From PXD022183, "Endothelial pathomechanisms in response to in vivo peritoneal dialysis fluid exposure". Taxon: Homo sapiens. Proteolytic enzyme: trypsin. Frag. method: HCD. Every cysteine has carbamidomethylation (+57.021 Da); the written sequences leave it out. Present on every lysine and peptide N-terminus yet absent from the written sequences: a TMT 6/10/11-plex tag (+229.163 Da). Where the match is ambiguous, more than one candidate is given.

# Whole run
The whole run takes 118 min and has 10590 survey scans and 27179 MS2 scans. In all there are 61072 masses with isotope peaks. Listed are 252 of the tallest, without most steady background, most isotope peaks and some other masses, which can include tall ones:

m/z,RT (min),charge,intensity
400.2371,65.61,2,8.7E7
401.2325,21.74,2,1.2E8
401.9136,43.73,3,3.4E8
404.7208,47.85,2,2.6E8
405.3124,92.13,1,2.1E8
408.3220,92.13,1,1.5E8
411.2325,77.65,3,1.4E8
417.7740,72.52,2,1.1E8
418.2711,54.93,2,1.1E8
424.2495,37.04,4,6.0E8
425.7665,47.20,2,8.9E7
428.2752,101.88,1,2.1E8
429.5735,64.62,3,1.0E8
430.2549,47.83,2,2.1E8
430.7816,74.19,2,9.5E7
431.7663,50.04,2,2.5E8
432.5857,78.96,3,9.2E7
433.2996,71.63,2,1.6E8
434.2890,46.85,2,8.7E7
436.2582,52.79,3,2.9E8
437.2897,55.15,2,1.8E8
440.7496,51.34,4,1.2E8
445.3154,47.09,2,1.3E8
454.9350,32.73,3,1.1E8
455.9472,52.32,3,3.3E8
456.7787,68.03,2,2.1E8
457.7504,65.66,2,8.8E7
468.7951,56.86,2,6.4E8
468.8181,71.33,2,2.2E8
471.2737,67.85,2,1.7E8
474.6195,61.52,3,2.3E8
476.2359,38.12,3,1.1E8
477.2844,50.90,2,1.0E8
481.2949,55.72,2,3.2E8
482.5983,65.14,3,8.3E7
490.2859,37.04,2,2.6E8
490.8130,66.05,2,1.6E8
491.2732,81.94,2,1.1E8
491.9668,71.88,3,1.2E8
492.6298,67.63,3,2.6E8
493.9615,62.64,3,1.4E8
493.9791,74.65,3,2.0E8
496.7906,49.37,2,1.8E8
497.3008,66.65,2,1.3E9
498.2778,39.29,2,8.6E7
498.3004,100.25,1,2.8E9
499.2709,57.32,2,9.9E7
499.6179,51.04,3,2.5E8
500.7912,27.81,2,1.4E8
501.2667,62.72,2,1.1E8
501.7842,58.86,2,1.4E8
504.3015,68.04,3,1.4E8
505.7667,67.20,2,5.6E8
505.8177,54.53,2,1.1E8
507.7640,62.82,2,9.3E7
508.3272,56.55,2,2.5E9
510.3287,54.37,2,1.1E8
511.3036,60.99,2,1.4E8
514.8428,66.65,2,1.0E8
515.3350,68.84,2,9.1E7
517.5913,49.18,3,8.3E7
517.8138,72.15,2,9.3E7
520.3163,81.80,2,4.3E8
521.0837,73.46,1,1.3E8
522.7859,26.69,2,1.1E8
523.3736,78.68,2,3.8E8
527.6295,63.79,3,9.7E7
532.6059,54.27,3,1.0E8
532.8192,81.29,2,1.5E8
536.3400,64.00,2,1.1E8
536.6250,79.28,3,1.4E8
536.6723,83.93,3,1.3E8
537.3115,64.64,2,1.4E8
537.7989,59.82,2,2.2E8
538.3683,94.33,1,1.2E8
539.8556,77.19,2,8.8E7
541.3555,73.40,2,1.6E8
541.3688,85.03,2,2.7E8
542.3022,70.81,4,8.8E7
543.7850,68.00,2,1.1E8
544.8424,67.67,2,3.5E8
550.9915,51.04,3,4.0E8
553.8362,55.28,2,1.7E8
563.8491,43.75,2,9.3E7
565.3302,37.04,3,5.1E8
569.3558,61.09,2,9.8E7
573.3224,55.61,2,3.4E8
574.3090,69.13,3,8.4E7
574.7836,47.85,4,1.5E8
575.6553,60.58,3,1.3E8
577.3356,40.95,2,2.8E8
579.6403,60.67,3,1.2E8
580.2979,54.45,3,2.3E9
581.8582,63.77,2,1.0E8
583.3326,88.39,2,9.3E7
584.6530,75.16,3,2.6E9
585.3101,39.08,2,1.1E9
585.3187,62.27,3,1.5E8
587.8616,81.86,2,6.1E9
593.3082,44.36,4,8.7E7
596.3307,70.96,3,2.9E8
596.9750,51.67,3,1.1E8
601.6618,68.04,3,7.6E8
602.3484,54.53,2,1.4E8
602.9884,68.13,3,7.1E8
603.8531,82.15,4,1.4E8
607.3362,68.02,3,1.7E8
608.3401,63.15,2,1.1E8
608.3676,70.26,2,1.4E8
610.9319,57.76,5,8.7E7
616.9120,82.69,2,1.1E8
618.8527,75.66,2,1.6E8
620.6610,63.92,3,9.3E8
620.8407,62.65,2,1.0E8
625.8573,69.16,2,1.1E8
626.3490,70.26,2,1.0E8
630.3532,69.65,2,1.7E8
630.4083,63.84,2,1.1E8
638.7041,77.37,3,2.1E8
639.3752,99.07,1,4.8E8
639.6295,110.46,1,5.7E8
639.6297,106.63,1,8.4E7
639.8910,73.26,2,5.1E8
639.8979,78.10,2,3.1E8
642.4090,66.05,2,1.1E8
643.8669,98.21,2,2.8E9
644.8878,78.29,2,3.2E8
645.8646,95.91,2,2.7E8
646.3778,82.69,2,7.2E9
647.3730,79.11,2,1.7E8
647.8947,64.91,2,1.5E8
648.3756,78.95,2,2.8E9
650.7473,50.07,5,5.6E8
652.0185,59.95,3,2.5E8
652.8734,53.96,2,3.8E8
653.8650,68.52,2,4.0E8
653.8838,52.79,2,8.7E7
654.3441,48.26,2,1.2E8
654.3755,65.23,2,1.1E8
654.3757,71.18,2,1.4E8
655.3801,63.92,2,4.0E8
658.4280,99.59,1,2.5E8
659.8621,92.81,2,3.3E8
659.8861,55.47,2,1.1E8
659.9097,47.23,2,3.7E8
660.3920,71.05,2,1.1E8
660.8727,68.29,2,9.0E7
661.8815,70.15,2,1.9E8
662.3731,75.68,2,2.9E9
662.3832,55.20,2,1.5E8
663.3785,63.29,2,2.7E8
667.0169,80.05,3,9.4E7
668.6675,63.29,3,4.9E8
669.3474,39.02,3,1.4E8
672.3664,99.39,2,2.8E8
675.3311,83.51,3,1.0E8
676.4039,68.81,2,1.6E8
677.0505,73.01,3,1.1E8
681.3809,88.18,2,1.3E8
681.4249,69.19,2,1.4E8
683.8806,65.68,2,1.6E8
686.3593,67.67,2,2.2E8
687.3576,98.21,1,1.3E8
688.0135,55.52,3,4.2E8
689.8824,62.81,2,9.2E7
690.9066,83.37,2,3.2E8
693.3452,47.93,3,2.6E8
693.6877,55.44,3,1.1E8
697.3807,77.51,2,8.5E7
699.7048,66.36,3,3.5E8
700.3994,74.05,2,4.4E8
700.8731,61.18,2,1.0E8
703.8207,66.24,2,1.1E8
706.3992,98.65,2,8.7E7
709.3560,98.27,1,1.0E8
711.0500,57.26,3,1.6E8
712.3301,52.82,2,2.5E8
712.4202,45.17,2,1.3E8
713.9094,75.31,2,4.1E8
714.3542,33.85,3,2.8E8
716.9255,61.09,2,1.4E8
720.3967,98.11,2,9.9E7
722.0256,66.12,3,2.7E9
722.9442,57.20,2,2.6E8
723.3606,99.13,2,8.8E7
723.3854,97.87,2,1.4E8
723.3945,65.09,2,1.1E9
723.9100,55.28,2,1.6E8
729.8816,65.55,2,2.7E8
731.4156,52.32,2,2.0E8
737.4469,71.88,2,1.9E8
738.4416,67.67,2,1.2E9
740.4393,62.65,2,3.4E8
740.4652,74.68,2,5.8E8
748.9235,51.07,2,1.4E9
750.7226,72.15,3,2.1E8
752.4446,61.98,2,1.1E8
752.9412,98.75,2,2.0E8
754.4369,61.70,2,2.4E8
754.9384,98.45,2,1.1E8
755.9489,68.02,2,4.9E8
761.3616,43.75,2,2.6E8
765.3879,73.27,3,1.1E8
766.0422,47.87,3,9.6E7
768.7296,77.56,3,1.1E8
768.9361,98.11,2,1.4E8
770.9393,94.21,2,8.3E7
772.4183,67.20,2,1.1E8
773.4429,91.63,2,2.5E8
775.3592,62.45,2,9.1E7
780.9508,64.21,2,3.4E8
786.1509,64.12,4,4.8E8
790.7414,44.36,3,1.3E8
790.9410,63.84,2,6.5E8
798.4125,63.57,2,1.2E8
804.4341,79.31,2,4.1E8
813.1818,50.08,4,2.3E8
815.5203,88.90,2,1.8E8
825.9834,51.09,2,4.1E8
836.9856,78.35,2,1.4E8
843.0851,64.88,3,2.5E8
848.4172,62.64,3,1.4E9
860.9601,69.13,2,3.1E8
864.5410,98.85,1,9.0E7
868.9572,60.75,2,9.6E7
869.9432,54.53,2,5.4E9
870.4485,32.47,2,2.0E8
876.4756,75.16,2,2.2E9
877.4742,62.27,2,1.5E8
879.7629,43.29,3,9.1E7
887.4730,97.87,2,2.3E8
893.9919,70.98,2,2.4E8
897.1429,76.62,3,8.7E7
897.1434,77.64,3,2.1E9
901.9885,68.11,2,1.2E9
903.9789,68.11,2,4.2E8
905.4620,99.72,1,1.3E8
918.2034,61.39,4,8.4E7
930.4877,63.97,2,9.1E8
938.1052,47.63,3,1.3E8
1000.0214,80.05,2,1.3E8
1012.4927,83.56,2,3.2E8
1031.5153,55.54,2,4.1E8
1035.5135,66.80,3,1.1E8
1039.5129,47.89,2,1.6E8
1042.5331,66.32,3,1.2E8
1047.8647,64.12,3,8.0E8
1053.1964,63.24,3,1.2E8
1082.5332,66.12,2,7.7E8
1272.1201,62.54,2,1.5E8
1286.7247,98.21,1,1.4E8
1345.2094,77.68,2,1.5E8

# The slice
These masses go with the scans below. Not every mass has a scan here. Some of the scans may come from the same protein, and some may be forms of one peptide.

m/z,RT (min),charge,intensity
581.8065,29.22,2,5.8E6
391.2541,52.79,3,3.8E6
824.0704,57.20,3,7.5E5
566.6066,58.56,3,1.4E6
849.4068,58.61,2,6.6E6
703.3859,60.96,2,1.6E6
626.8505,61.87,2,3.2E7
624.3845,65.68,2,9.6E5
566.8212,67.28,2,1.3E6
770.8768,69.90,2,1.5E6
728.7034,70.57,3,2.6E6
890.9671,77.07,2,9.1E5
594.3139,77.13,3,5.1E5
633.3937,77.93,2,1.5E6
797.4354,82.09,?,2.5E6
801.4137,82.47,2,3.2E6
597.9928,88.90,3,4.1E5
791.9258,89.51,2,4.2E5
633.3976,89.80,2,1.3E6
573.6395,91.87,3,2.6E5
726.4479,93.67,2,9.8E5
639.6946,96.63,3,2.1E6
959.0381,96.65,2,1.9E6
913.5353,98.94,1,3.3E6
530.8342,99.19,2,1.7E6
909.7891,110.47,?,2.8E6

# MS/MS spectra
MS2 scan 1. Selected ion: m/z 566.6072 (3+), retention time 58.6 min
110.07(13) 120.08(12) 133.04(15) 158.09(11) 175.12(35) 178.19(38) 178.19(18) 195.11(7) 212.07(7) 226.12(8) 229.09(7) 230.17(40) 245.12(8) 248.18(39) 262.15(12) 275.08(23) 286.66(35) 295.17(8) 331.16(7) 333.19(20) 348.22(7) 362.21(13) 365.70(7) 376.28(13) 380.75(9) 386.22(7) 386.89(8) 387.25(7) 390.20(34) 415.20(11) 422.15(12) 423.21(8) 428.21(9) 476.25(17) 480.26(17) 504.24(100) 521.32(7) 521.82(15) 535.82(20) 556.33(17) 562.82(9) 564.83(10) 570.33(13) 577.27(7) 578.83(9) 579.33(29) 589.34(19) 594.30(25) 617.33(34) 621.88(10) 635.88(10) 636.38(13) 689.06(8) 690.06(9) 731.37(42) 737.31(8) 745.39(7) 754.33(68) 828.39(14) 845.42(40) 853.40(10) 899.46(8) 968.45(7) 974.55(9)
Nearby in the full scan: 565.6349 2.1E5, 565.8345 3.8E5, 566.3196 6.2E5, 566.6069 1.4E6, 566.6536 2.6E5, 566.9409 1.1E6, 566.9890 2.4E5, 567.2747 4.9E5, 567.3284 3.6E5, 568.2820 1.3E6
Fragment matches: y1 +R = 175.12 | y2 +S = 262.15 | y3 +A = 333.19 | y4 +F = 480.26 | y5 +N = 594.30 | y6 +C = 754.33 | y7 +V = 853.40 | b1 +C = 390.20 | b2 +N = 504.24 | b3 +I = 617.33 | b4 +N = 731.37 | b5 +N = 845.42 | y1-NH3 = 158.09 | y2-NH3 = 245.12 | y5-NH3 = 577.27 | y6-NH3 = 737.31 | b5-NH3 = 828.39 | a1 = 362.21 | a2 = 476.25 | a3 = 589.34 | internal NN = 229.09 | internal CN = 275.08 | internal CNF = 422.15 | immonium F = 120.08 | immonium C(cam) = 133.04 | tag ion = 230.17
Matches:
1. CNINNVCNFASR	99%
Protein: Collagen alpha-1(IV) chain (COL4A1, P02462) (or a close relative)

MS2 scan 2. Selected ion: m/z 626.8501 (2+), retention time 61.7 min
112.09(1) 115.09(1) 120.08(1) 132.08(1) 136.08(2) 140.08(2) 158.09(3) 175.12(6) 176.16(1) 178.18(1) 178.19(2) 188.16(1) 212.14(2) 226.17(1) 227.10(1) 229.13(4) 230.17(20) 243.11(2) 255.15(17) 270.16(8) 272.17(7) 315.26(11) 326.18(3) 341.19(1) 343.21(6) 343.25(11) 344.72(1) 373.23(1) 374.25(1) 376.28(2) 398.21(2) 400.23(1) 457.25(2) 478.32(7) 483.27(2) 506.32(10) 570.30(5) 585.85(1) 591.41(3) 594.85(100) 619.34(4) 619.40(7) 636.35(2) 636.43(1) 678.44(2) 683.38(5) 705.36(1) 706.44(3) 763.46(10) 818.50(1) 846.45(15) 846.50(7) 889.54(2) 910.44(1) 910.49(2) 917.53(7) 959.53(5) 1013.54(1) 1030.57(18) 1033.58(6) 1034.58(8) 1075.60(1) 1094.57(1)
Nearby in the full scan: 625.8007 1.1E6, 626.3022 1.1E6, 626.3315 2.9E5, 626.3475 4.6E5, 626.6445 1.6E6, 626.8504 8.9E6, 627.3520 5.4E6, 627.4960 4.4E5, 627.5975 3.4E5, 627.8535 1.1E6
Fragment matches: y1 +R = 175.12 | y2 +P = 272.17 | y3 +A = 343.21 | y8 = 910.44 | b1 +I = 343.25 | b2 +Y = 506.32 | b3 +I = 619.40 | b4 +S = 706.44 | b5 +G = 763.46 | b6 +M(ox) = 910.49 | y1-NH3 = 158.09 | y2-NH3 = 255.15 | y3-NH3 = 326.18 | y5-CH4SO = 483.27 | y6-CH4SO = 570.30 | y7-CH4SO = 683.38 | y8-CH4SO = 846.45 | b6-CH4SO = 846.50 | b7-CH4SO = 917.53 | a1 = 315.26 | a2 = 478.32 | a3 = 591.41 | a4 = 678.44 | precursor-CH4SO++ = 594.85 | immonium R-NH3 = 112.09 | immonium Y = 136.08 | tag ion = 230.17
Matches:
1. IYISGM(ox)APR	99%
Protein: Vitronectin (VTN, P04004)

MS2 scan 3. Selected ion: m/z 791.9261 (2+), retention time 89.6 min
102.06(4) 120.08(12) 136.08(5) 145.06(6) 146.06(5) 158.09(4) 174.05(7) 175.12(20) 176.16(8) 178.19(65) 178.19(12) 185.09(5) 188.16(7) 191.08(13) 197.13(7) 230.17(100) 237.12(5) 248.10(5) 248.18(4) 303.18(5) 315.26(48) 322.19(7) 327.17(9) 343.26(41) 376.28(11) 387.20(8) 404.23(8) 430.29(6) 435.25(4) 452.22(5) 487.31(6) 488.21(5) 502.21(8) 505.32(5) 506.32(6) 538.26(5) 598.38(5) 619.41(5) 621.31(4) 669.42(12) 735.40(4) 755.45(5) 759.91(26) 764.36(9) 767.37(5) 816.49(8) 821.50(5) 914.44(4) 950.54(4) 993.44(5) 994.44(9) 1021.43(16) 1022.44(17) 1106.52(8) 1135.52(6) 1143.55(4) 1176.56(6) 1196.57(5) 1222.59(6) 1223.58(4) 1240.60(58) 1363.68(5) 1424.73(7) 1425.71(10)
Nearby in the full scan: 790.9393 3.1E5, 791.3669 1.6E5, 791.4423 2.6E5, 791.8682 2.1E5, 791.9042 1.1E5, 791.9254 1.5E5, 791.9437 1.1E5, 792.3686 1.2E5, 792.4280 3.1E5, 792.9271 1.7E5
Fragment matches: y1 +R = 175.12 | y2 +Q = 303.18 | y3 +T = 404.23 | y6 +FSE = 767.37 | y7 +F = 914.44 | y10 +SAA = 1143.55 | y11 +P = 1240.60 | b1 +L = 343.26 | b4 +PSA = 598.38 | b5 +A = 669.42 | b6 +F = 816.49 | y1-NH3 = 158.09 | y3-NH3 = 387.20 | y11-H2O = 1222.59 | y11-NH3 = 1223.58 | a1 = 315.26 | internal PSAA = 327.17 | internal PSAAFF = 621.31 | immonium E = 102.06 | immonium F = 120.08 | tag ion = 230.17
Matches:
1. LPSAAFFSETQR	99%
Protein: eIF-2-alpha kinase GCN2 (EIF2AK4, Q9P2K8)

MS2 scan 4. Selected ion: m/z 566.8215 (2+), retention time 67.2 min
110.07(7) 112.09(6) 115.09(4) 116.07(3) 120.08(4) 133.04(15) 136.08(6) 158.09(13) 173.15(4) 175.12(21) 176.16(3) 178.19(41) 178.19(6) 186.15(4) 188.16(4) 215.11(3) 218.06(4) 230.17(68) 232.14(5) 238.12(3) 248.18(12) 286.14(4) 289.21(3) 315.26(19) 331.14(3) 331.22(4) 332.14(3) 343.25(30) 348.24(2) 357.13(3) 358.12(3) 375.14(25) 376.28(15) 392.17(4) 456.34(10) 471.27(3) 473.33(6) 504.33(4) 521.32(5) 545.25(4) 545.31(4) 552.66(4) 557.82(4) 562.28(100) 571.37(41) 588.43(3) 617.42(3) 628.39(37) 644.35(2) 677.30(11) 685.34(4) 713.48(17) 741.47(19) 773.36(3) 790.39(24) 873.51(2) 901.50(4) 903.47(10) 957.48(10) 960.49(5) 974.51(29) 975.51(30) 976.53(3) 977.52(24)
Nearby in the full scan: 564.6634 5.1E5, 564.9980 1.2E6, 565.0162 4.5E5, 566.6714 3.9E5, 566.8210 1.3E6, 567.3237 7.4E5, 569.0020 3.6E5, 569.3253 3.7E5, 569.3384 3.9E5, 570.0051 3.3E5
Fragment matches: y1 +R = 175.12 | y2 +G = 232.14 | y3 +C = 392.17 | y5 +GI = 562.28 | y6 +D = 677.30 | y7 +I = 790.39 | b1 +I = 343.25 | b2 +I = 456.34 | b3 +D = 571.37 | b4 +G = 628.39 | b5 +I = 741.47 | b6 +C = 901.50 | y1-NH3 = 158.09 | y2-NH3 = 215.11 | y3-NH3 = 375.14 | y5-NH3 = 545.25 | y7-NH3 = 773.36 | a1 = 315.26 | a5 = 713.48 | a6 = 873.51 | precursor-H2O++ = 557.82 | internal CG = 218.06 | internal IDG = 286.14 | internal GIC = 331.14 | immonium R-NH3 = 112.09 | immonium C(cam) = 133.04 | tag ion = 230.17
Matches:
1. IIDGICGR	99%
Protein: COMM domain-containing protein 8 (COMMD8, Q9NX08)

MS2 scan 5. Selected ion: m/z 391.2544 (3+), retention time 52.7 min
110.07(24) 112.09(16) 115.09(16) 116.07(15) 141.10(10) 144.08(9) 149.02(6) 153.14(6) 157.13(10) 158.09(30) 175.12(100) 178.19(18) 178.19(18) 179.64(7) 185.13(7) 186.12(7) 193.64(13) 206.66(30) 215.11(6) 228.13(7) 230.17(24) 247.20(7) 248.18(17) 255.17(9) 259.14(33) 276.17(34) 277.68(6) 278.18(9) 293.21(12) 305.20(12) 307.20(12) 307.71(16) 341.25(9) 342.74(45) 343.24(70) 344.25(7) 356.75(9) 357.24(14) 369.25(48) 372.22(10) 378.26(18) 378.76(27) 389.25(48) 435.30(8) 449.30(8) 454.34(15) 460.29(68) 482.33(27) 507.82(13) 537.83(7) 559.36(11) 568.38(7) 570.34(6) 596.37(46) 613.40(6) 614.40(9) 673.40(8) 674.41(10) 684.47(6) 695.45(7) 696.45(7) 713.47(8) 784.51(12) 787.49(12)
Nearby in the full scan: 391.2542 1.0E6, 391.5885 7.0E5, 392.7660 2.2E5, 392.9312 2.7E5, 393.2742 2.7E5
Fragment matches: y1 +R = 175.12 | y2 +T = 276.17 | y3 +L = 389.25 | y4 +A = 460.29 | y5 +V = 559.36 | y6 +N = 673.40 | b1++ +R = 193.64 | b3 +LN = 613.40 | b3++ = 307.20 | y1-NH3 = 158.09 | y2-NH3 = 259.14 | y3-NH3 = 372.22 | y3-H2O++ = 186.12 | b2-NH3 = 482.33 | b3-NH3 = 596.37 | b4-NH3 = 695.45 | immonium R-NH3 = 112.09 | tag ion = 230.17
Matches:
1. RLNVALTR	95%
2. RLNVAITR	5%
The sequence fits with Ile and with Leu.
Protein: Regulator of nonsense transcripts 1 (UPF1, Q92900) (or a close relative)

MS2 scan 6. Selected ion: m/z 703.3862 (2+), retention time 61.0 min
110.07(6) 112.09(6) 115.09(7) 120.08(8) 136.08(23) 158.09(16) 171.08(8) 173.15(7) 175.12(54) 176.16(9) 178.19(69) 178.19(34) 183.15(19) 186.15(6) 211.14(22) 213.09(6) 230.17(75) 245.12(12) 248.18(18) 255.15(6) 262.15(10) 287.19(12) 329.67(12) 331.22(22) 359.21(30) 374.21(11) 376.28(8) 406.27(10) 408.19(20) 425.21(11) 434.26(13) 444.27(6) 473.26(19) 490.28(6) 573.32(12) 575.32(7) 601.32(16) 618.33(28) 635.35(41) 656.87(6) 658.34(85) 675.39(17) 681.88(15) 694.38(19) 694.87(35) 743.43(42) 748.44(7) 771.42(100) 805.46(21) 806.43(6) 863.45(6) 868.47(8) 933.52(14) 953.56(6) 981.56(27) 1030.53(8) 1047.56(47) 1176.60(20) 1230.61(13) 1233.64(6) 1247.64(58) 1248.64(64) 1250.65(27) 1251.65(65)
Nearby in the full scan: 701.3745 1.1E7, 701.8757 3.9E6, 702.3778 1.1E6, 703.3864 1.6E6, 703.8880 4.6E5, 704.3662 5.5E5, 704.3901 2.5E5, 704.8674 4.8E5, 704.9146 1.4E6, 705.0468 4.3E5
Fragment matches: y1 +R = 175.12 | y2 +S = 262.15 | y3 +Y = 425.21 | y5 +PL = 635.35 | y6 +L = 748.44 | y7 +G = 805.46 | y8 +Q = 933.52 | y9 +N = 1047.56 | b1 +E = 359.21 | b2 +N = 473.26 | b3 +Q = 601.32 | b4 +G = 658.34 | b5 +L = 771.42 | b6 +P = 868.47 | b7 +L = 981.56 | y1-NH3 = 158.09 | y2-NH3 = 245.12 | y3-NH3 = 408.19 | y5-NH3 = 618.33 | y9-NH3 = 1030.53 | a1 = 331.22 | a3 = 573.32 | a5 = 743.43 | a7 = 953.56 | precursor-H2O++ = 694.38 | precursor-NH3++ = 694.87 | internal LP-CO = 183.15 | internal LP = 211.14 | internal PLY = 374.21 | immonium R-NH3 = 112.09 | immonium Y = 136.08 | tag ion = 230.17
Matches:
1. ENQGLPLYSR	99%
Protein: Calcium homeostasis modulator protein 2 (CALHM2, Q9HA72)

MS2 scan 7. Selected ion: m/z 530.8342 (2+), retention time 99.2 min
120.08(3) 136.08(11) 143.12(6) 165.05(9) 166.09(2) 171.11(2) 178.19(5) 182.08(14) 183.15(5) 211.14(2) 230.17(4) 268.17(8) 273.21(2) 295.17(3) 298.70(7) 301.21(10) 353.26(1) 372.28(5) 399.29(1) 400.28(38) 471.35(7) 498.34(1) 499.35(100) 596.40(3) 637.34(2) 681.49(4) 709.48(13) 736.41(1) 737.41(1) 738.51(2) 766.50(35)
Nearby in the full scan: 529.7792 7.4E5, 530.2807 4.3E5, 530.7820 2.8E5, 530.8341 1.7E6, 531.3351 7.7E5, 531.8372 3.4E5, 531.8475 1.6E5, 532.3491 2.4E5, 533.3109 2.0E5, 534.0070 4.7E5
Fragment matches: y1 +Y = 182.08 | y2 +L = 295.17 | b1 +A = 301.21 | b2 +V = 400.28 | b3 +V = 499.35 | b4 +P = 596.40 | b5 +L = 709.48 | b6 +G = 766.50 | a1 = 273.21 | a2 = 372.28 | a3 = 471.35 | a5 = 681.49 | a6 = 738.51 | internal LG-CO = 143.12 | internal LG = 171.11 | internal PL-CO = 183.15 | internal PL = 211.14 | internal PLG = 268.17 | immonium Y = 136.08 | tag ion = 230.17
Matches:
1. AVVPLGLY	99%
Protein: Translocator protein (TSPO, P30536)

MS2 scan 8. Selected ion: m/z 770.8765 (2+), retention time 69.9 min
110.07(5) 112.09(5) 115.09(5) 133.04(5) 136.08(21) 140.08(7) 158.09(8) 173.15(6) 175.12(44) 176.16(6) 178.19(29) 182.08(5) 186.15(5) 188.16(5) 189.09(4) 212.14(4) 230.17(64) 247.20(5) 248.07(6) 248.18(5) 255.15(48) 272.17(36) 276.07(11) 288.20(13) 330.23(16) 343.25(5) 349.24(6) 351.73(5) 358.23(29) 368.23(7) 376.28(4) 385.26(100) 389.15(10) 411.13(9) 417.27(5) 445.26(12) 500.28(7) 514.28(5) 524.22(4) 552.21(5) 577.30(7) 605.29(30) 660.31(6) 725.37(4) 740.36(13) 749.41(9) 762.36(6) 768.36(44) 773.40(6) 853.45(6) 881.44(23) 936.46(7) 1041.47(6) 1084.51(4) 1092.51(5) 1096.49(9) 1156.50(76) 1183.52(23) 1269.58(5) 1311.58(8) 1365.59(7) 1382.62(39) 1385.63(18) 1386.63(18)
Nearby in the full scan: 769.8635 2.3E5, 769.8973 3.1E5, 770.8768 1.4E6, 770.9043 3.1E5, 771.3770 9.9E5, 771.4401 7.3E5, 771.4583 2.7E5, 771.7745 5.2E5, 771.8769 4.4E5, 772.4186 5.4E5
Fragment matches: y1 +R = 175.12 | y2 +P = 272.17 | y3 +L = 385.26 | y4 +D = 500.28 | y5 +C = 660.31 | y6 +L = 773.40 | y7 +Y = 936.46 | y8 +C = 1096.49 | y9 +S = 1183.52 | b1 +Q = 358.23 | b2 +S = 445.26 | b3 +C = 605.29 | b4 +Y = 768.36 | b5 +L = 881.44 | b6 +C = 1041.47 | b7 +D = 1156.50 | b8 +L = 1269.58 | y1-NH3 = 158.09 | y2-NH3 = 255.15 | y3-NH3 = 368.23 | a1 = 330.23 | a2 = 417.27 | a3 = 577.30 | a4 = 740.36 | a5 = 853.45 | precursor-NH3++ = 762.36 | internal SC = 248.07 | internal CD = 276.07 | internal LCD = 389.15 | internal SCY = 411.13 | internal SCYL = 524.22 | internal YLCD = 552.21 | immonium R-NH3 = 112.09 | immonium C(cam) = 133.04 | immonium Y = 136.08 | tag ion = 230.17
Matches:
1. QSCYLCDLPR	99%
Protein: Probable E3 ubiquitin-protein ligase IRF2BPL (IRF2BPL, Q9H1B7) (or a close relative)

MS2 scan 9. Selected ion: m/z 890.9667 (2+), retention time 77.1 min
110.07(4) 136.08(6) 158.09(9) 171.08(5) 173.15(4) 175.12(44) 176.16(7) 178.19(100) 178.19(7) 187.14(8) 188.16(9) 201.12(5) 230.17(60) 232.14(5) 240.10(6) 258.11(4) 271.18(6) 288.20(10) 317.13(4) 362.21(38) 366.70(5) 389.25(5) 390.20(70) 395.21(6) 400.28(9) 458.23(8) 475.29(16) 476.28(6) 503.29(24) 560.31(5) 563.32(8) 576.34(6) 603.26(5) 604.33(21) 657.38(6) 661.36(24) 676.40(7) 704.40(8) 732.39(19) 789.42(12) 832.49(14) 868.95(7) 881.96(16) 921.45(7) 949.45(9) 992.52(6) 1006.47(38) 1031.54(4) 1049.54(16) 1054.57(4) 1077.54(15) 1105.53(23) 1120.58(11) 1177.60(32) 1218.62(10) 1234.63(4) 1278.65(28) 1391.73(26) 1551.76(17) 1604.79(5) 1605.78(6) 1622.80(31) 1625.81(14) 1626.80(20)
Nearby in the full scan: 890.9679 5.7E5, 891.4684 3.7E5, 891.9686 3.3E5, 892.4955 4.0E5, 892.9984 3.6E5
Fragment matches: y1 +R = 175.12 | y2 +L = 288.20 | y3 +T = 389.25 | y4 +S = 476.28 | y5 +S = 563.32 | y6 +L = 676.40 | y8 +GV = 832.49 | y9 +C = 992.52 | y10 +G = 1049.54 | y11 +A = 1120.58 | y12 +G = 1177.60 | y13 +T = 1278.65 | y14 +L = 1391.73 | b1 +C = 390.20 | b2 +L = 503.29 | b3 +T = 604.33 | b4 +G = 661.36 | b5 +A = 732.39 | b6 +G = 789.42 | b7 +C = 949.45 | b8 +G = 1006.47 | b9 +V = 1105.53 | b10 +L = 1218.62 | y1-NH3 = 158.09 | y2-NH3 = 271.18 | y10-H2O = 1031.54 | a1 = 362.21 | a2 = 475.29 | a3 = 576.34 | a5 = 704.40 | a7 = 921.45 | a9 = 1077.54 | precursor-H2O++ = 881.96 | internal LS = 201.12 | internal CGV = 317.13 | tag ion = 230.17
Matches:
1. CLTGAGCGVLSSTLR	99%
Protein: Ribonuclease inhibitor (RNH1, P13489)

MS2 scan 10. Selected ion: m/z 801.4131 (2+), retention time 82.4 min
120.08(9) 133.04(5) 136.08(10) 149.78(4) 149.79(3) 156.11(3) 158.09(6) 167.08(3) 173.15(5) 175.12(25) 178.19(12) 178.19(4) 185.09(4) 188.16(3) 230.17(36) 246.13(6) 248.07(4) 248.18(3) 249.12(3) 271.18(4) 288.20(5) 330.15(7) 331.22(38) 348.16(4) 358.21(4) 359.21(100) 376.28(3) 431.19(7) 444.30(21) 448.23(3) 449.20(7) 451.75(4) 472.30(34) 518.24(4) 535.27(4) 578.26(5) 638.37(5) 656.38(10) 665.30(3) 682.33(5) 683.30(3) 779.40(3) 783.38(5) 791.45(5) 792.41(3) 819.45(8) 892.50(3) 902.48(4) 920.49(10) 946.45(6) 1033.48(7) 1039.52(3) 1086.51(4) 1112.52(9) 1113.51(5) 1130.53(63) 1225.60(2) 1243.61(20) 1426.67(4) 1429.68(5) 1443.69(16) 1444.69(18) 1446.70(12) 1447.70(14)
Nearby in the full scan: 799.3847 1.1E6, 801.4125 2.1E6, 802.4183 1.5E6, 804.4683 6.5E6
Fragment matches: y1 +R = 175.12 | y2 +I = 288.20 | y3 +C = 448.23 | y4 +S = 535.27 | y5 +F = 682.33 | y6 +T = 783.38 | y7 +Y = 946.45 | y8 +S = 1033.48 | y9 +P = 1130.53 | y10 +I = 1243.61 | b1 +E = 359.21 | b2 +I = 472.30 | b4 +PS = 656.38 | b5 +Y = 819.45 | b6 +T = 920.49 | y1-NH3 = 158.09 | y2-NH3 = 271.18 | y4-NH3 = 518.24 | y5-NH3 = 665.30 | y9-H2O = 1112.52 | y9-NH3 = 1113.51 | y10-H2O = 1225.60 | b4-H2O = 638.37 | b6-H2O = 902.48 | a1 = 331.22 | a2 = 444.30 | a5 = 791.45 | a6 = 892.50 | precursor-H2O++ = 792.41 | internal PS-H2O = 167.08 | internal PS = 185.09 | internal SC = 248.07 | internal TF = 249.12 | internal PSY-H2O = 330.15 | internal PSY = 348.16 | internal PSYT = 449.20 | internal PSYTFS = 683.30 | immonium F = 120.08 | immonium C(cam) = 133.04 | immonium Y = 136.08 | tag ion = 230.17
Matches:
1. EIPSYTFSCIR	99%
Protein: Extracellular matrix protein 2 (ECM2, O94769)

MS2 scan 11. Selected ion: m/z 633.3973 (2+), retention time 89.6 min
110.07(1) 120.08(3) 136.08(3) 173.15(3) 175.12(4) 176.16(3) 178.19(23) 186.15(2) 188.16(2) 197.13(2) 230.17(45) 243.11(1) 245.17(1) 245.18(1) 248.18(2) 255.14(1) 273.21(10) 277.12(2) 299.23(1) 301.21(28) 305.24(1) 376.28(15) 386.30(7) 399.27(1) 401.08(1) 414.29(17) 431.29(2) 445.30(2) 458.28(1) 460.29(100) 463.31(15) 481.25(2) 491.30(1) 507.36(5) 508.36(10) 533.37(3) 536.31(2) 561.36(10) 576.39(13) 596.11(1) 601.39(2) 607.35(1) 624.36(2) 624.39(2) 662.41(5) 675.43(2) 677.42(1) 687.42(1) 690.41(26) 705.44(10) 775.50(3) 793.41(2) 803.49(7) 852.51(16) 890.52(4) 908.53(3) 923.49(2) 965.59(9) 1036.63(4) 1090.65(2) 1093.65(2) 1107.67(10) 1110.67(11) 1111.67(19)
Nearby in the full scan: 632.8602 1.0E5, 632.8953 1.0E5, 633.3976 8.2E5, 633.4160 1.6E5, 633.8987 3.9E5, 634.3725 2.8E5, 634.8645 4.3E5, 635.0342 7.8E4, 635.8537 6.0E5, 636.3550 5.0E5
Fragment matches: y1 +K = 376.28 | y2 +S = 463.31 | y3 +I = 576.39 | y4 +E = 705.44 | y5 +F = 852.51 | y6 +L = 965.59 | b1 +A = 301.21 | b2 +L = 414.29 | b3 +F = 561.36 | b4 +E = 690.41 | b5 +I = 803.49 | b6 +S = 890.52 | y2-H2O = 445.30 | y4-H2O = 687.42 | a1 = 273.21 | a2 = 386.30 | a3 = 533.37 | a4 = 662.41 | a5 = 775.50 | precursor-H2O++ = 624.39 | immonium F = 120.08 | tag ion = 230.17
Matches:
1. ALFEISK	75%
2. AIFELSK	25%
The sequence fits with Ile and with Leu.
Protein: Caveolin-2 (CAV2, P51636) (or a close relative)

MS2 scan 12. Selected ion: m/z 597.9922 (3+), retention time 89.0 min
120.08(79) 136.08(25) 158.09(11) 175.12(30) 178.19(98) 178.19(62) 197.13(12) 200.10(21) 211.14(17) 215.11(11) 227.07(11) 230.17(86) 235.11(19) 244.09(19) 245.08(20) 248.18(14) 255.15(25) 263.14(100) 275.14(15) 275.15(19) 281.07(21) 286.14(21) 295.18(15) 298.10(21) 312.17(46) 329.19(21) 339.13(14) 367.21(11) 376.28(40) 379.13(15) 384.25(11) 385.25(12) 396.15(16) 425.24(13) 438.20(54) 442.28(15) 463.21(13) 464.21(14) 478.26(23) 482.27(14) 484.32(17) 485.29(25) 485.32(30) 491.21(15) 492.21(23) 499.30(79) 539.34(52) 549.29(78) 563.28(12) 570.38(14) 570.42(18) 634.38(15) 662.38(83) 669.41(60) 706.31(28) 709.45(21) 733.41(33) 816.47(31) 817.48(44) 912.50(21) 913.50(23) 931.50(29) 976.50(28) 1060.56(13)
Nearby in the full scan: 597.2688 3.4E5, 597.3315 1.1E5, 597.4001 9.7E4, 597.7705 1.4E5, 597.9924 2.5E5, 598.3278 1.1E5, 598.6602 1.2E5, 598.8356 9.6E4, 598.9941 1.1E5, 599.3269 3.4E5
Fragment matches: y1 +R = 175.12 | y3 +GP = 329.19 | y4 +L = 442.28 | y5 +G = 499.30 | y7 +AV = 669.41 | y8 +F = 816.47 | y9 +D = 931.50 | b2 +M(ox)T = 478.26 | b3 +A = 549.29 | b4 +L = 662.38 | b5 +A = 733.41 | b7 +QD = 976.50 | y1-NH3 = 158.09 | y2-NH3 = 255.15 | y3-NH3 = 312.17 | y5-NH3 = 482.27 | b3-CH4SO = 485.29 | b7-CH4SO = 912.50 | a4 = 634.38 | immonium F = 120.08 | tag ion = 230.17 | b7-CH4SO isotope = 913.50
Matches:
1. M(ox)TALAQDFAVGLGPR	99%
Protein: Carnitine O-palmitoyltransferase 1, liver isoform (CPT1A, P50416)

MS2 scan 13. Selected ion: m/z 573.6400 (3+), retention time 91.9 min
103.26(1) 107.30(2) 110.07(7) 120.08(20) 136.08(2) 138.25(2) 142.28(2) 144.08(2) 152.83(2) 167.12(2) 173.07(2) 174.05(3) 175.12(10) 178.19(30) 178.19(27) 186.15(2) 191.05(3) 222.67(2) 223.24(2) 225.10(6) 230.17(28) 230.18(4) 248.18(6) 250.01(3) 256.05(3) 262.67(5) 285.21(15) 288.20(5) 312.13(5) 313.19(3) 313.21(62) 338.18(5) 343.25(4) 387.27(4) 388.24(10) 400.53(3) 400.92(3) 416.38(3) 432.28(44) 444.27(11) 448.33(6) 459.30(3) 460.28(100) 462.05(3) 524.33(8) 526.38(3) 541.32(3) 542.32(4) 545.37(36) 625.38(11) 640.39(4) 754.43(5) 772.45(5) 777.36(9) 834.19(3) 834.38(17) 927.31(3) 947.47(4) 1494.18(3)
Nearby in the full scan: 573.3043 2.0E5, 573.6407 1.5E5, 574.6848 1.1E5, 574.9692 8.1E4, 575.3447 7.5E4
Fragment matches: nothing assigned
Matches: unknown

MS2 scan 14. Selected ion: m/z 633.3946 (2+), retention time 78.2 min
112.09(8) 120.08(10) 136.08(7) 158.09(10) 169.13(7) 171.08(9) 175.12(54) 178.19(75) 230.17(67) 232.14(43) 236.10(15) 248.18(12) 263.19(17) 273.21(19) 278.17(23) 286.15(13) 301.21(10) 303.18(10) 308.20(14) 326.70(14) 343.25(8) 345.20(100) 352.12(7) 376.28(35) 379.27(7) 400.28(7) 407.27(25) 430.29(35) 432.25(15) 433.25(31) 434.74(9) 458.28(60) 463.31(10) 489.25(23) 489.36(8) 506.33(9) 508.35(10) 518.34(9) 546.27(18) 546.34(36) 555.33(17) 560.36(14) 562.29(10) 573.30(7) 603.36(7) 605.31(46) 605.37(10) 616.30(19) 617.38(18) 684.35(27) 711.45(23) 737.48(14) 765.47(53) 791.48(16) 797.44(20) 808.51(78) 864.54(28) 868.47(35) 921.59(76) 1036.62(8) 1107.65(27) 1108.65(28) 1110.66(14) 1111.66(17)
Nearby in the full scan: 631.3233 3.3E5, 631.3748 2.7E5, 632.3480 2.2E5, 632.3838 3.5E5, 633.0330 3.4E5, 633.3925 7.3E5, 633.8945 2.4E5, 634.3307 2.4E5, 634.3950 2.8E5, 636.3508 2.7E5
Fragment matches: y1 +R = 175.12 | y2 +Q = 303.18 | y6 = 711.45 | y7 +P = 808.51 | y8 +L = 921.59 | b1 +D = 345.20 | b2 +L = 458.28 | b3 +P = 555.33 | b5 +PL = 765.47 | b6 +V = 864.54 | y1-NH3 = 158.09 | y2-NH3 = 286.15 | y7-NH3 = 791.48 | a2 = 430.29 | a5 = 737.48 | internal LPP = 308.20 | internal PPLV = 407.27 | internal PPLVV = 506.33 | immonium R-NH3 = 112.09 | tag ion = 230.17
Matches:
1. DLPPLVVQR	99%
Protein: Biogenesis of lysosome-related organelles complex 1 subunit 3 (BLOC1S3, Q6QNY0)

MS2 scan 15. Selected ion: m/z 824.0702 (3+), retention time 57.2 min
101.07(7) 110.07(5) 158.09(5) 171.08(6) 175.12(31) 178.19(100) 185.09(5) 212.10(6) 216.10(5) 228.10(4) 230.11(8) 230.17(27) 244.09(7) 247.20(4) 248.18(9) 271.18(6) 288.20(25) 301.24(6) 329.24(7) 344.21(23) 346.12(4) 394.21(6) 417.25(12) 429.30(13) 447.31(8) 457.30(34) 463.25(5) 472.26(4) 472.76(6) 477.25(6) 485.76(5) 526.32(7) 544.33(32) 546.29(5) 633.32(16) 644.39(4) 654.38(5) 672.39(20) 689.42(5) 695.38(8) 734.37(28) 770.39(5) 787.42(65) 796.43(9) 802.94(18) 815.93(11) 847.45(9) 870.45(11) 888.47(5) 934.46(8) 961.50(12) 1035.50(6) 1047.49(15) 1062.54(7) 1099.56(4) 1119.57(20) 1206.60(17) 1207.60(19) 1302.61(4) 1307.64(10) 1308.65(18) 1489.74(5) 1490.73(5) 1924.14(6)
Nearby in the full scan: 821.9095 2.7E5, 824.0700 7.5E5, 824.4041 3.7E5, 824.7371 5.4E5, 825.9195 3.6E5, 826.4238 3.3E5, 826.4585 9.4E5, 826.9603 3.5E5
Fragment matches: y1 +R = 175.12 | y2 +L = 288.20 | y3 +E = 417.25 | y4 +E = 546.29 | y5 +S = 633.32 | y6 +T = 734.37 | y7 +L = 847.45 | y8 +N = 961.50 | y9 +T = 1062.54 | y10 +G = 1119.57 | y11 +S = 1206.60 | y12 +T = 1307.64 | b1 +N = 344.21 | b2 +I = 457.30 | b3 +S = 544.33 | b4 +Q = 672.39 | b5 +D = 787.42 | b6 +M(ox) = 934.46 | b7 +T = 1035.50 | y1-NH3 = 158.09 | y2-NH3 = 271.18 | b3-H2O = 526.32 | b4-H2O = 654.38 | b5-NH3 = 770.39 | b6-CH4SO = 870.45 | b8-CH4SO = 1099.56 | a2 = 429.30 | a4 = 644.39 | internal TQ-H2O = 212.10 | internal SQ = 216.10 | internal TQ = 230.11 | internal QD = 244.09 | internal SEE = 346.12 | immonium Q = 101.07 | tag ion = 230.17 | y11 isotope = 1207.60
Matches:
1. NISQDM(ox)TQTSGTNLTSEELR	99%
Protein: Ataxin-3 (ATXN3, P54252)

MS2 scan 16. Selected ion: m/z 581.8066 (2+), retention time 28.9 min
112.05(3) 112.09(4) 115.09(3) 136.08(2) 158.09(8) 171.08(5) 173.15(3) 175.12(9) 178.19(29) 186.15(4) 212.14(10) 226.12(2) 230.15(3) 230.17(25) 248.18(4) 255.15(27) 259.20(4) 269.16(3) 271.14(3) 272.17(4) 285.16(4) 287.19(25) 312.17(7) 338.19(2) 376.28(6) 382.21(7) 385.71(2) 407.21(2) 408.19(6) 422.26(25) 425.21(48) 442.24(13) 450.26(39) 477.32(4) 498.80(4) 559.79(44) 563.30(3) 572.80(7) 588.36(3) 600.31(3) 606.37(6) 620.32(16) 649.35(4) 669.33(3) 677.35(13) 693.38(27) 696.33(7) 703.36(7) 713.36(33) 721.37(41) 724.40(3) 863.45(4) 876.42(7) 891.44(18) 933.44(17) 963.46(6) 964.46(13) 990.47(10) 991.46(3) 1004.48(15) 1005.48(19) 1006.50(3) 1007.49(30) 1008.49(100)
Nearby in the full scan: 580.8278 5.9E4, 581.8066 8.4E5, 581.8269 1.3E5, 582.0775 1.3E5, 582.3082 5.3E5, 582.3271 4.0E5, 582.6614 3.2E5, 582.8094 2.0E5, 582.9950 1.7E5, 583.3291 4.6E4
Fragment matches: y1 +R = 175.12 | y2 +P = 272.17 | y4 +P(ox)G = 442.24 | y6 +GT = 600.31 | y7 +P(ox) = 713.36 | y8 +Y = 876.42 | b1 +G = 287.19 | b2 +Y = 450.26 | b3 +P(ox) = 563.30 | b4 +G = 620.32 | b5 +T = 721.37 | b7 +P(ox)G = 891.44 | y1-NH3 = 158.09 | y2-NH3 = 255.15 | y3-NH3 = 312.17 | y4-NH3 = 425.21 | y7-NH3 = 696.33 | b5-H2O = 703.36 | a1 = 259.20 | a2 = 422.26 | a5 = 693.38 | a7 = 863.45 | precursor-H2O++ = 572.80 | internal P(ox)G = 171.08 | immonium R-NH3 = 112.09 | immonium Y = 136.08 | tag ion = 230.17
Matches:
1. GYP(ox)GTP(ox)GPR	75%
Protein: Collagen alpha-1(IV) chain (COL4A1, P02462), if the peptide is right

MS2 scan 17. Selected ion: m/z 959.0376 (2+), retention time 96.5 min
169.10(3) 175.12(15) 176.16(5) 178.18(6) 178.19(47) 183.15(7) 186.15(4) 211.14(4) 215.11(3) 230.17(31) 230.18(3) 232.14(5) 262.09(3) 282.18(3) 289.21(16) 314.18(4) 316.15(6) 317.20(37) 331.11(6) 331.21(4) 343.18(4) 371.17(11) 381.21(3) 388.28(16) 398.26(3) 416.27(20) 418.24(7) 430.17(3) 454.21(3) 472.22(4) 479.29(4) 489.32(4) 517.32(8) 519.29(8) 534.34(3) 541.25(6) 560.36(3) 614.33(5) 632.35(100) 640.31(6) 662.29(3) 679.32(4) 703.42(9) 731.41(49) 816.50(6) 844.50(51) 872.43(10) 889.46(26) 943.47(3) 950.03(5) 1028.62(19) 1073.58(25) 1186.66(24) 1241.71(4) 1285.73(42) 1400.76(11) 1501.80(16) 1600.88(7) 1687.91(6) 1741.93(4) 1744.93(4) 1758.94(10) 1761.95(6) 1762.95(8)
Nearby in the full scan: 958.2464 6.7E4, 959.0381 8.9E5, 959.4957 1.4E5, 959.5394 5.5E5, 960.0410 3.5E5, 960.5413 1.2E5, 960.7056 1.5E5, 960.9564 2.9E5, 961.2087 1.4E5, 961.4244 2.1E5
Fragment matches: y1 +R = 175.12 | y2 +G = 232.14 | y3 +V = 331.21 | y4 +S = 418.24 | y5 +T = 519.29 | y6 +C = 679.32 | y8 +PL = 889.46 | y10 +IA = 1073.58 | y11 +I = 1186.66 | y12 +V = 1285.73 | y13 +D = 1400.76 | y14 +T = 1501.80 | y15 +V = 1600.88 | b1 +S = 317.20 | b2 +V = 416.27 | b3 +T = 517.32 | b4 +D = 632.35 | b5 +V = 731.41 | b6 +I = 844.50 | b8 +IA = 1028.62 | y2-NH3 = 215.11 | y3-NH3 = 314.18 | y6-NH3 = 662.29 | y8-NH3 = 872.43 | y9-NH3 = 943.47 | b2-H2O = 398.26 | b4-H2O = 614.33 | a1 = 289.21 | a2 = 388.28 | a3 = 489.32 | a5 = 703.42 | a6 = 816.50 | precursor-H2O++ = 950.03 | internal AP = 169.10 | internal PL-CO = 183.15 | internal PL = 211.14 | internal CT = 262.09 | internal IAP = 282.18 | internal VTD = 316.15 | internal PLC = 371.17 | internal PLCT = 472.22 | tag ion = 230.17
Matches:
1. SVTDVIIAPLCTSVGR	99%
Protein: Caveolin-2 (CAV2, P51636)

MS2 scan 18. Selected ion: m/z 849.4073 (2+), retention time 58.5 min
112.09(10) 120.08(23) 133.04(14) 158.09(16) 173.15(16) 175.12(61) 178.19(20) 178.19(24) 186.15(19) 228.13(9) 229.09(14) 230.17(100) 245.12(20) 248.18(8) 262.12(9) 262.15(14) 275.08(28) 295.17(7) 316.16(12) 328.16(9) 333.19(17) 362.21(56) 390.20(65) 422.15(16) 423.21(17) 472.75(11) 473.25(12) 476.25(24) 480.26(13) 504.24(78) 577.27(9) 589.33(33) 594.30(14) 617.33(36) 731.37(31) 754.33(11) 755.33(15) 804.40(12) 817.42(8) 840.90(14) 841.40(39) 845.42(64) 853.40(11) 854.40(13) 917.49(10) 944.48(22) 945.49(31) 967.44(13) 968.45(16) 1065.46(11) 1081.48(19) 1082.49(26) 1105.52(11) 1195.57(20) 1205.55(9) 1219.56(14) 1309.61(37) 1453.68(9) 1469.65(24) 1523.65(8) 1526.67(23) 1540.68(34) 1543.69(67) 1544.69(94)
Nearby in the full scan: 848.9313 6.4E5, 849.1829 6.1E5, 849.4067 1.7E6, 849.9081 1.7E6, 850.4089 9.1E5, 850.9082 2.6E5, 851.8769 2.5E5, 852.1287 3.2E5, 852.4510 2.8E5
The same neutral mass as scan 1, at another charge and at about the same time. Shared peaks include that scan's b5, y1, y2, y3, y4, y5, y6 and y7.
Fragment matches: y1 +R = 175.12 | y2 +S = 262.15 | y3 +A = 333.19 | y4 +F = 480.26 | y5 +N = 594.30 | y6 +C = 754.33 | y7 +V = 853.40 | y8 +N = 967.44 | y9 +N = 1081.48 | b1 +C = 390.20 | b2 +N = 504.24 | b3 +I = 617.33 | b4 +N = 731.37 | b5 +N = 845.42 | b6 +V = 944.48 | y1-NH3 = 158.09 | y2-NH3 = 245.12 | y3-NH3 = 316.16 | y5-NH3 = 577.27 | a1 = 362.21 | a2 = 476.25 | a3 = 589.33 | a5 = 817.42 | internal NI = 228.13 | internal NN = 229.09 | internal NF = 262.12 | internal CN = 275.08 | internal NNV = 328.16 | internal CNF = 422.15 | immonium R-NH3 = 112.09 | immonium F = 120.08 | immonium C(cam) = 133.04 | tag ion = 230.17
Matches:
1. CNINNVCNFASR	99%
Protein: Collagen alpha-1(IV) chain (COL4A1, P02462) (or a close relative)

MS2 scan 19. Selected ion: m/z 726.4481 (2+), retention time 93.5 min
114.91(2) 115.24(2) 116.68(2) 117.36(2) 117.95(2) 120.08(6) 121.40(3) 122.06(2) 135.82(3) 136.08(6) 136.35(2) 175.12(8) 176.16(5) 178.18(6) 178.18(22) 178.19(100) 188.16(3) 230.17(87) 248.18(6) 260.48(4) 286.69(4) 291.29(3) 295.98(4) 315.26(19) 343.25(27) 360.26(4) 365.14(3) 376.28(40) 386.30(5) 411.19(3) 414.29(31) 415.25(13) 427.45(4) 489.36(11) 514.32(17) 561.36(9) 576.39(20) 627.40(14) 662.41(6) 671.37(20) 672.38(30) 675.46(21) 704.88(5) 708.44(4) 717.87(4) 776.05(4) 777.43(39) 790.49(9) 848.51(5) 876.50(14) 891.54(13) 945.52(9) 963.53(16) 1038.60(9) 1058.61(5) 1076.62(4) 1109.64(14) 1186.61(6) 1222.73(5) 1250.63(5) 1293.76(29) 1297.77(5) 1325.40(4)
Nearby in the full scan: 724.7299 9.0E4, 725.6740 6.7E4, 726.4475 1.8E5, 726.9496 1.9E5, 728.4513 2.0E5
Fragment matches: y1 +K = 376.28 | y2 +I = 489.36 | y3 +S = 576.39 | y4 +V = 675.46 | y5 +D = 790.49 | y6 +T = 891.54 | y7 +F = 1038.60 | y8 +A = 1109.64 | b1 +L = 343.25 | b2 +A = 414.29 | b3 +F = 561.36 | b4 +T = 662.41 | b5 +D = 777.43 | b6 +V = 876.50 | b7 +S = 963.53 | b8 +I = 1076.62 | b7-H2O = 945.52 | b8-H2O = 1058.61 | a1 = 315.26 | a2 = 386.30 | a6 = 848.51 | immonium F = 120.08 | tag ion = 230.17
Matches:
1. LAFTDVSIK	99%
Protein: Interferon-induced GTP-binding protein Mx1 (MX1, P20591)

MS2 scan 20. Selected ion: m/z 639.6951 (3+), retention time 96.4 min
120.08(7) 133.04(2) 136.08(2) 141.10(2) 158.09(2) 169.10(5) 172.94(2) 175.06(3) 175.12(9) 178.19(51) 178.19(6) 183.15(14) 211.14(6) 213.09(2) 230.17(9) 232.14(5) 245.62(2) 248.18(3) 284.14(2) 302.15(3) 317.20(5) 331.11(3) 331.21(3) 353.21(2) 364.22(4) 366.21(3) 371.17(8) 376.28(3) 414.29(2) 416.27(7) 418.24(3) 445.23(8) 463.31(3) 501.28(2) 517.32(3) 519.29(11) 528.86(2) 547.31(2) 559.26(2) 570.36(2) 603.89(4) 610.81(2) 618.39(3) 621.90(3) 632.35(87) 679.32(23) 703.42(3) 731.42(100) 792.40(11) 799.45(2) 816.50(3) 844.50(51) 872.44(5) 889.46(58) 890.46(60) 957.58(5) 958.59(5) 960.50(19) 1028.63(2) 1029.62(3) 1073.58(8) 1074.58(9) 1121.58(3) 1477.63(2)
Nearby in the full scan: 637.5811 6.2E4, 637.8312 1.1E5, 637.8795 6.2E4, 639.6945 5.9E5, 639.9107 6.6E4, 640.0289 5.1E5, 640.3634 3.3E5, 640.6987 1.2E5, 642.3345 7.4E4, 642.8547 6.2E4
Same neutral mass as scan 17, at another charge and at about the same time. The peaks in common include scan 17's y1, y2, y3, y4, y5, y6, y8 and y10.
Fragment matches: y1 +R = 175.12 | y2 +G = 232.14 | y3 +V = 331.21 | y4 +S = 418.24 | y5 +T = 519.29 | y6 +C = 679.32 | y7 +L = 792.40 | y8 +P = 889.46 | y8++ = 445.23 | y9 +A = 960.50 | y10 +I = 1073.58 | b1 +S = 317.20 | b2 +V = 416.27 | b3 +T = 517.32 | b4 +D = 632.35 | b5 +V = 731.42 | b6 +I = 844.50 | b7 +I = 957.58 | b8 +A = 1028.63 | y1-NH3 = 158.09 | y5-H2O = 501.28 | y8-NH3 = 872.44 | a5 = 703.42 | a6 = 816.50 | internal AP-CO = 141.10 | internal AP = 169.10 | internal PL-CO = 183.15 | internal PL = 211.14 | internal PLC = 371.17 | internal PLCTS = 559.26 | immonium C(cam) = 133.04 | tag ion = 230.17 | y8 isotope = 890.46 | b7 isotope = 958.59 | y10 isotope = 1074.58
Matches:
1. SVTDVIIAPLCTSVGR	99%
Protein: Caveolin-2 (CAV2, P51636)

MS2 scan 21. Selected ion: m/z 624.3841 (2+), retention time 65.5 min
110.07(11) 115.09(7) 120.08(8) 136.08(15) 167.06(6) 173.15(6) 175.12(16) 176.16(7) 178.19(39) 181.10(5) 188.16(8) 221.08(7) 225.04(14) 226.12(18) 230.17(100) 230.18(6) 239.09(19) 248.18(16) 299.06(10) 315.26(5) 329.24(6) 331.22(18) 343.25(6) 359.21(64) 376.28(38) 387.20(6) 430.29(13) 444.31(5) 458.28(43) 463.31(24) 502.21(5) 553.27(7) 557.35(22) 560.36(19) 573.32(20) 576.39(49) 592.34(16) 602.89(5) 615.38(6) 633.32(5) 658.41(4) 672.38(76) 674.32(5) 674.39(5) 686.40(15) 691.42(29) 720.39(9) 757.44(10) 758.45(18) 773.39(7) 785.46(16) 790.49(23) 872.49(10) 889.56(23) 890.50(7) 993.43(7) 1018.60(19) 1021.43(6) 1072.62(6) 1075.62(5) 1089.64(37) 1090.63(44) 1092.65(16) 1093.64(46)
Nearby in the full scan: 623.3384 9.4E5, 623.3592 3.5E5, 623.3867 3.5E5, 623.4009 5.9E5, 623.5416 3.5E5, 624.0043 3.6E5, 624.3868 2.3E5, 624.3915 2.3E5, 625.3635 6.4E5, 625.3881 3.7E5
Fragment matches: y1 +K = 376.28 | y2 +S = 463.31 | y3 +L = 576.39 | y4 +D = 691.42 | y5 +V = 790.49 | y6 +V = 889.56 | b1 +E = 359.21 | b2 +V = 458.28 | b3 +V = 557.35 | b4 +D = 672.38 | b5 +L = 785.46 | b6 +S = 872.49 | y4-NH3 = 674.39 | a1 = 331.22 | a2 = 430.29 | precursor-H2O++ = 615.38 | tag ion = 230.17
Matches:
1. EVVDLSK	98%
Protein: Uveal autoantigen with coiled-coil domains and ankyrin repeats (UACA, Q9BZF9)

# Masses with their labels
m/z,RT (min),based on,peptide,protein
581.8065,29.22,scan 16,GYP(ox)GTP(ox)GPR (uncertain),"COL4A1, if the peptide is right"
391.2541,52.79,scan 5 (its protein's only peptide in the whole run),RLNVALTR,UPF1 (or a close relative) (rests on one peptide)
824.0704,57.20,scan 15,NISQDM(ox)TQTSGTNLTSEELR,ATXN3
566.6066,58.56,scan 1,CNINNVCNFASR,COL4A1 (or a close relative)
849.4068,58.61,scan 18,CNINNVCNFASR,COL4A1 (or a close relative)
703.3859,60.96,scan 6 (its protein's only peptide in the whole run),ENQGLPLYSR,CALHM2 (rests on one peptide)
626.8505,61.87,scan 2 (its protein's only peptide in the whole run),IYISGM(ox)APR,VTN (rests on one peptide)
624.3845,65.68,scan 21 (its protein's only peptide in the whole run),EVVDLSK,UACA (rests on one peptide)
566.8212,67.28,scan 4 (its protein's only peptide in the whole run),IIDGICGR,COMMD8 (rests on one peptide)
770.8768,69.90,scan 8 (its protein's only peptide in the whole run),QSCYLCDLPR,IRF2BPL (or a close relative) (rests on one peptide)
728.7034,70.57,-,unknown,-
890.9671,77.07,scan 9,CLTGAGCGVLSSTLR,RNH1
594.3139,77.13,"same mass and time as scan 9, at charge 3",CLTGAGCGVLSSTLR,RNH1
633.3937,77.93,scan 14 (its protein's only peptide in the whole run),DLPPLVVQR,BLOC1S3 (rests on one peptide)
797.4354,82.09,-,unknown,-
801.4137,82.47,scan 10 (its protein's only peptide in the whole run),EIPSYTFSCIR,ECM2 (rests on one peptide)
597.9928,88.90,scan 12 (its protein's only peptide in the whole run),M(ox)TALAQDFAVGLGPR,CPT1A (rests on one peptide)
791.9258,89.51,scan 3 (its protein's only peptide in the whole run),LPSAAFFSETQR,EIF2AK4 (rests on one peptide)
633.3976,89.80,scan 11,ALFEISK (I or L uncertain),CAV2 (or a close relative)
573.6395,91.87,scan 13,unknown,-
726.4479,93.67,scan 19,LAFTDVSIK,MX1
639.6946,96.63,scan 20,SVTDVIIAPLCTSVGR,CAV2
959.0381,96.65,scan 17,SVTDVIIAPLCTSVGR,CAV2
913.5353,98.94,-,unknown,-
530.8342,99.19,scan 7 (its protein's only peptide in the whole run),AVVPLGLY,TSPO (rests on one peptide)
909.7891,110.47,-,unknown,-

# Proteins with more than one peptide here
- Scans 11, 17 and 20: 2 peptides of Caveolin-2 (CAV2, P51636). These scans cover residues 75-81 and 135-150 of its 162 residues. 1 of the peptides could also come from a close relative.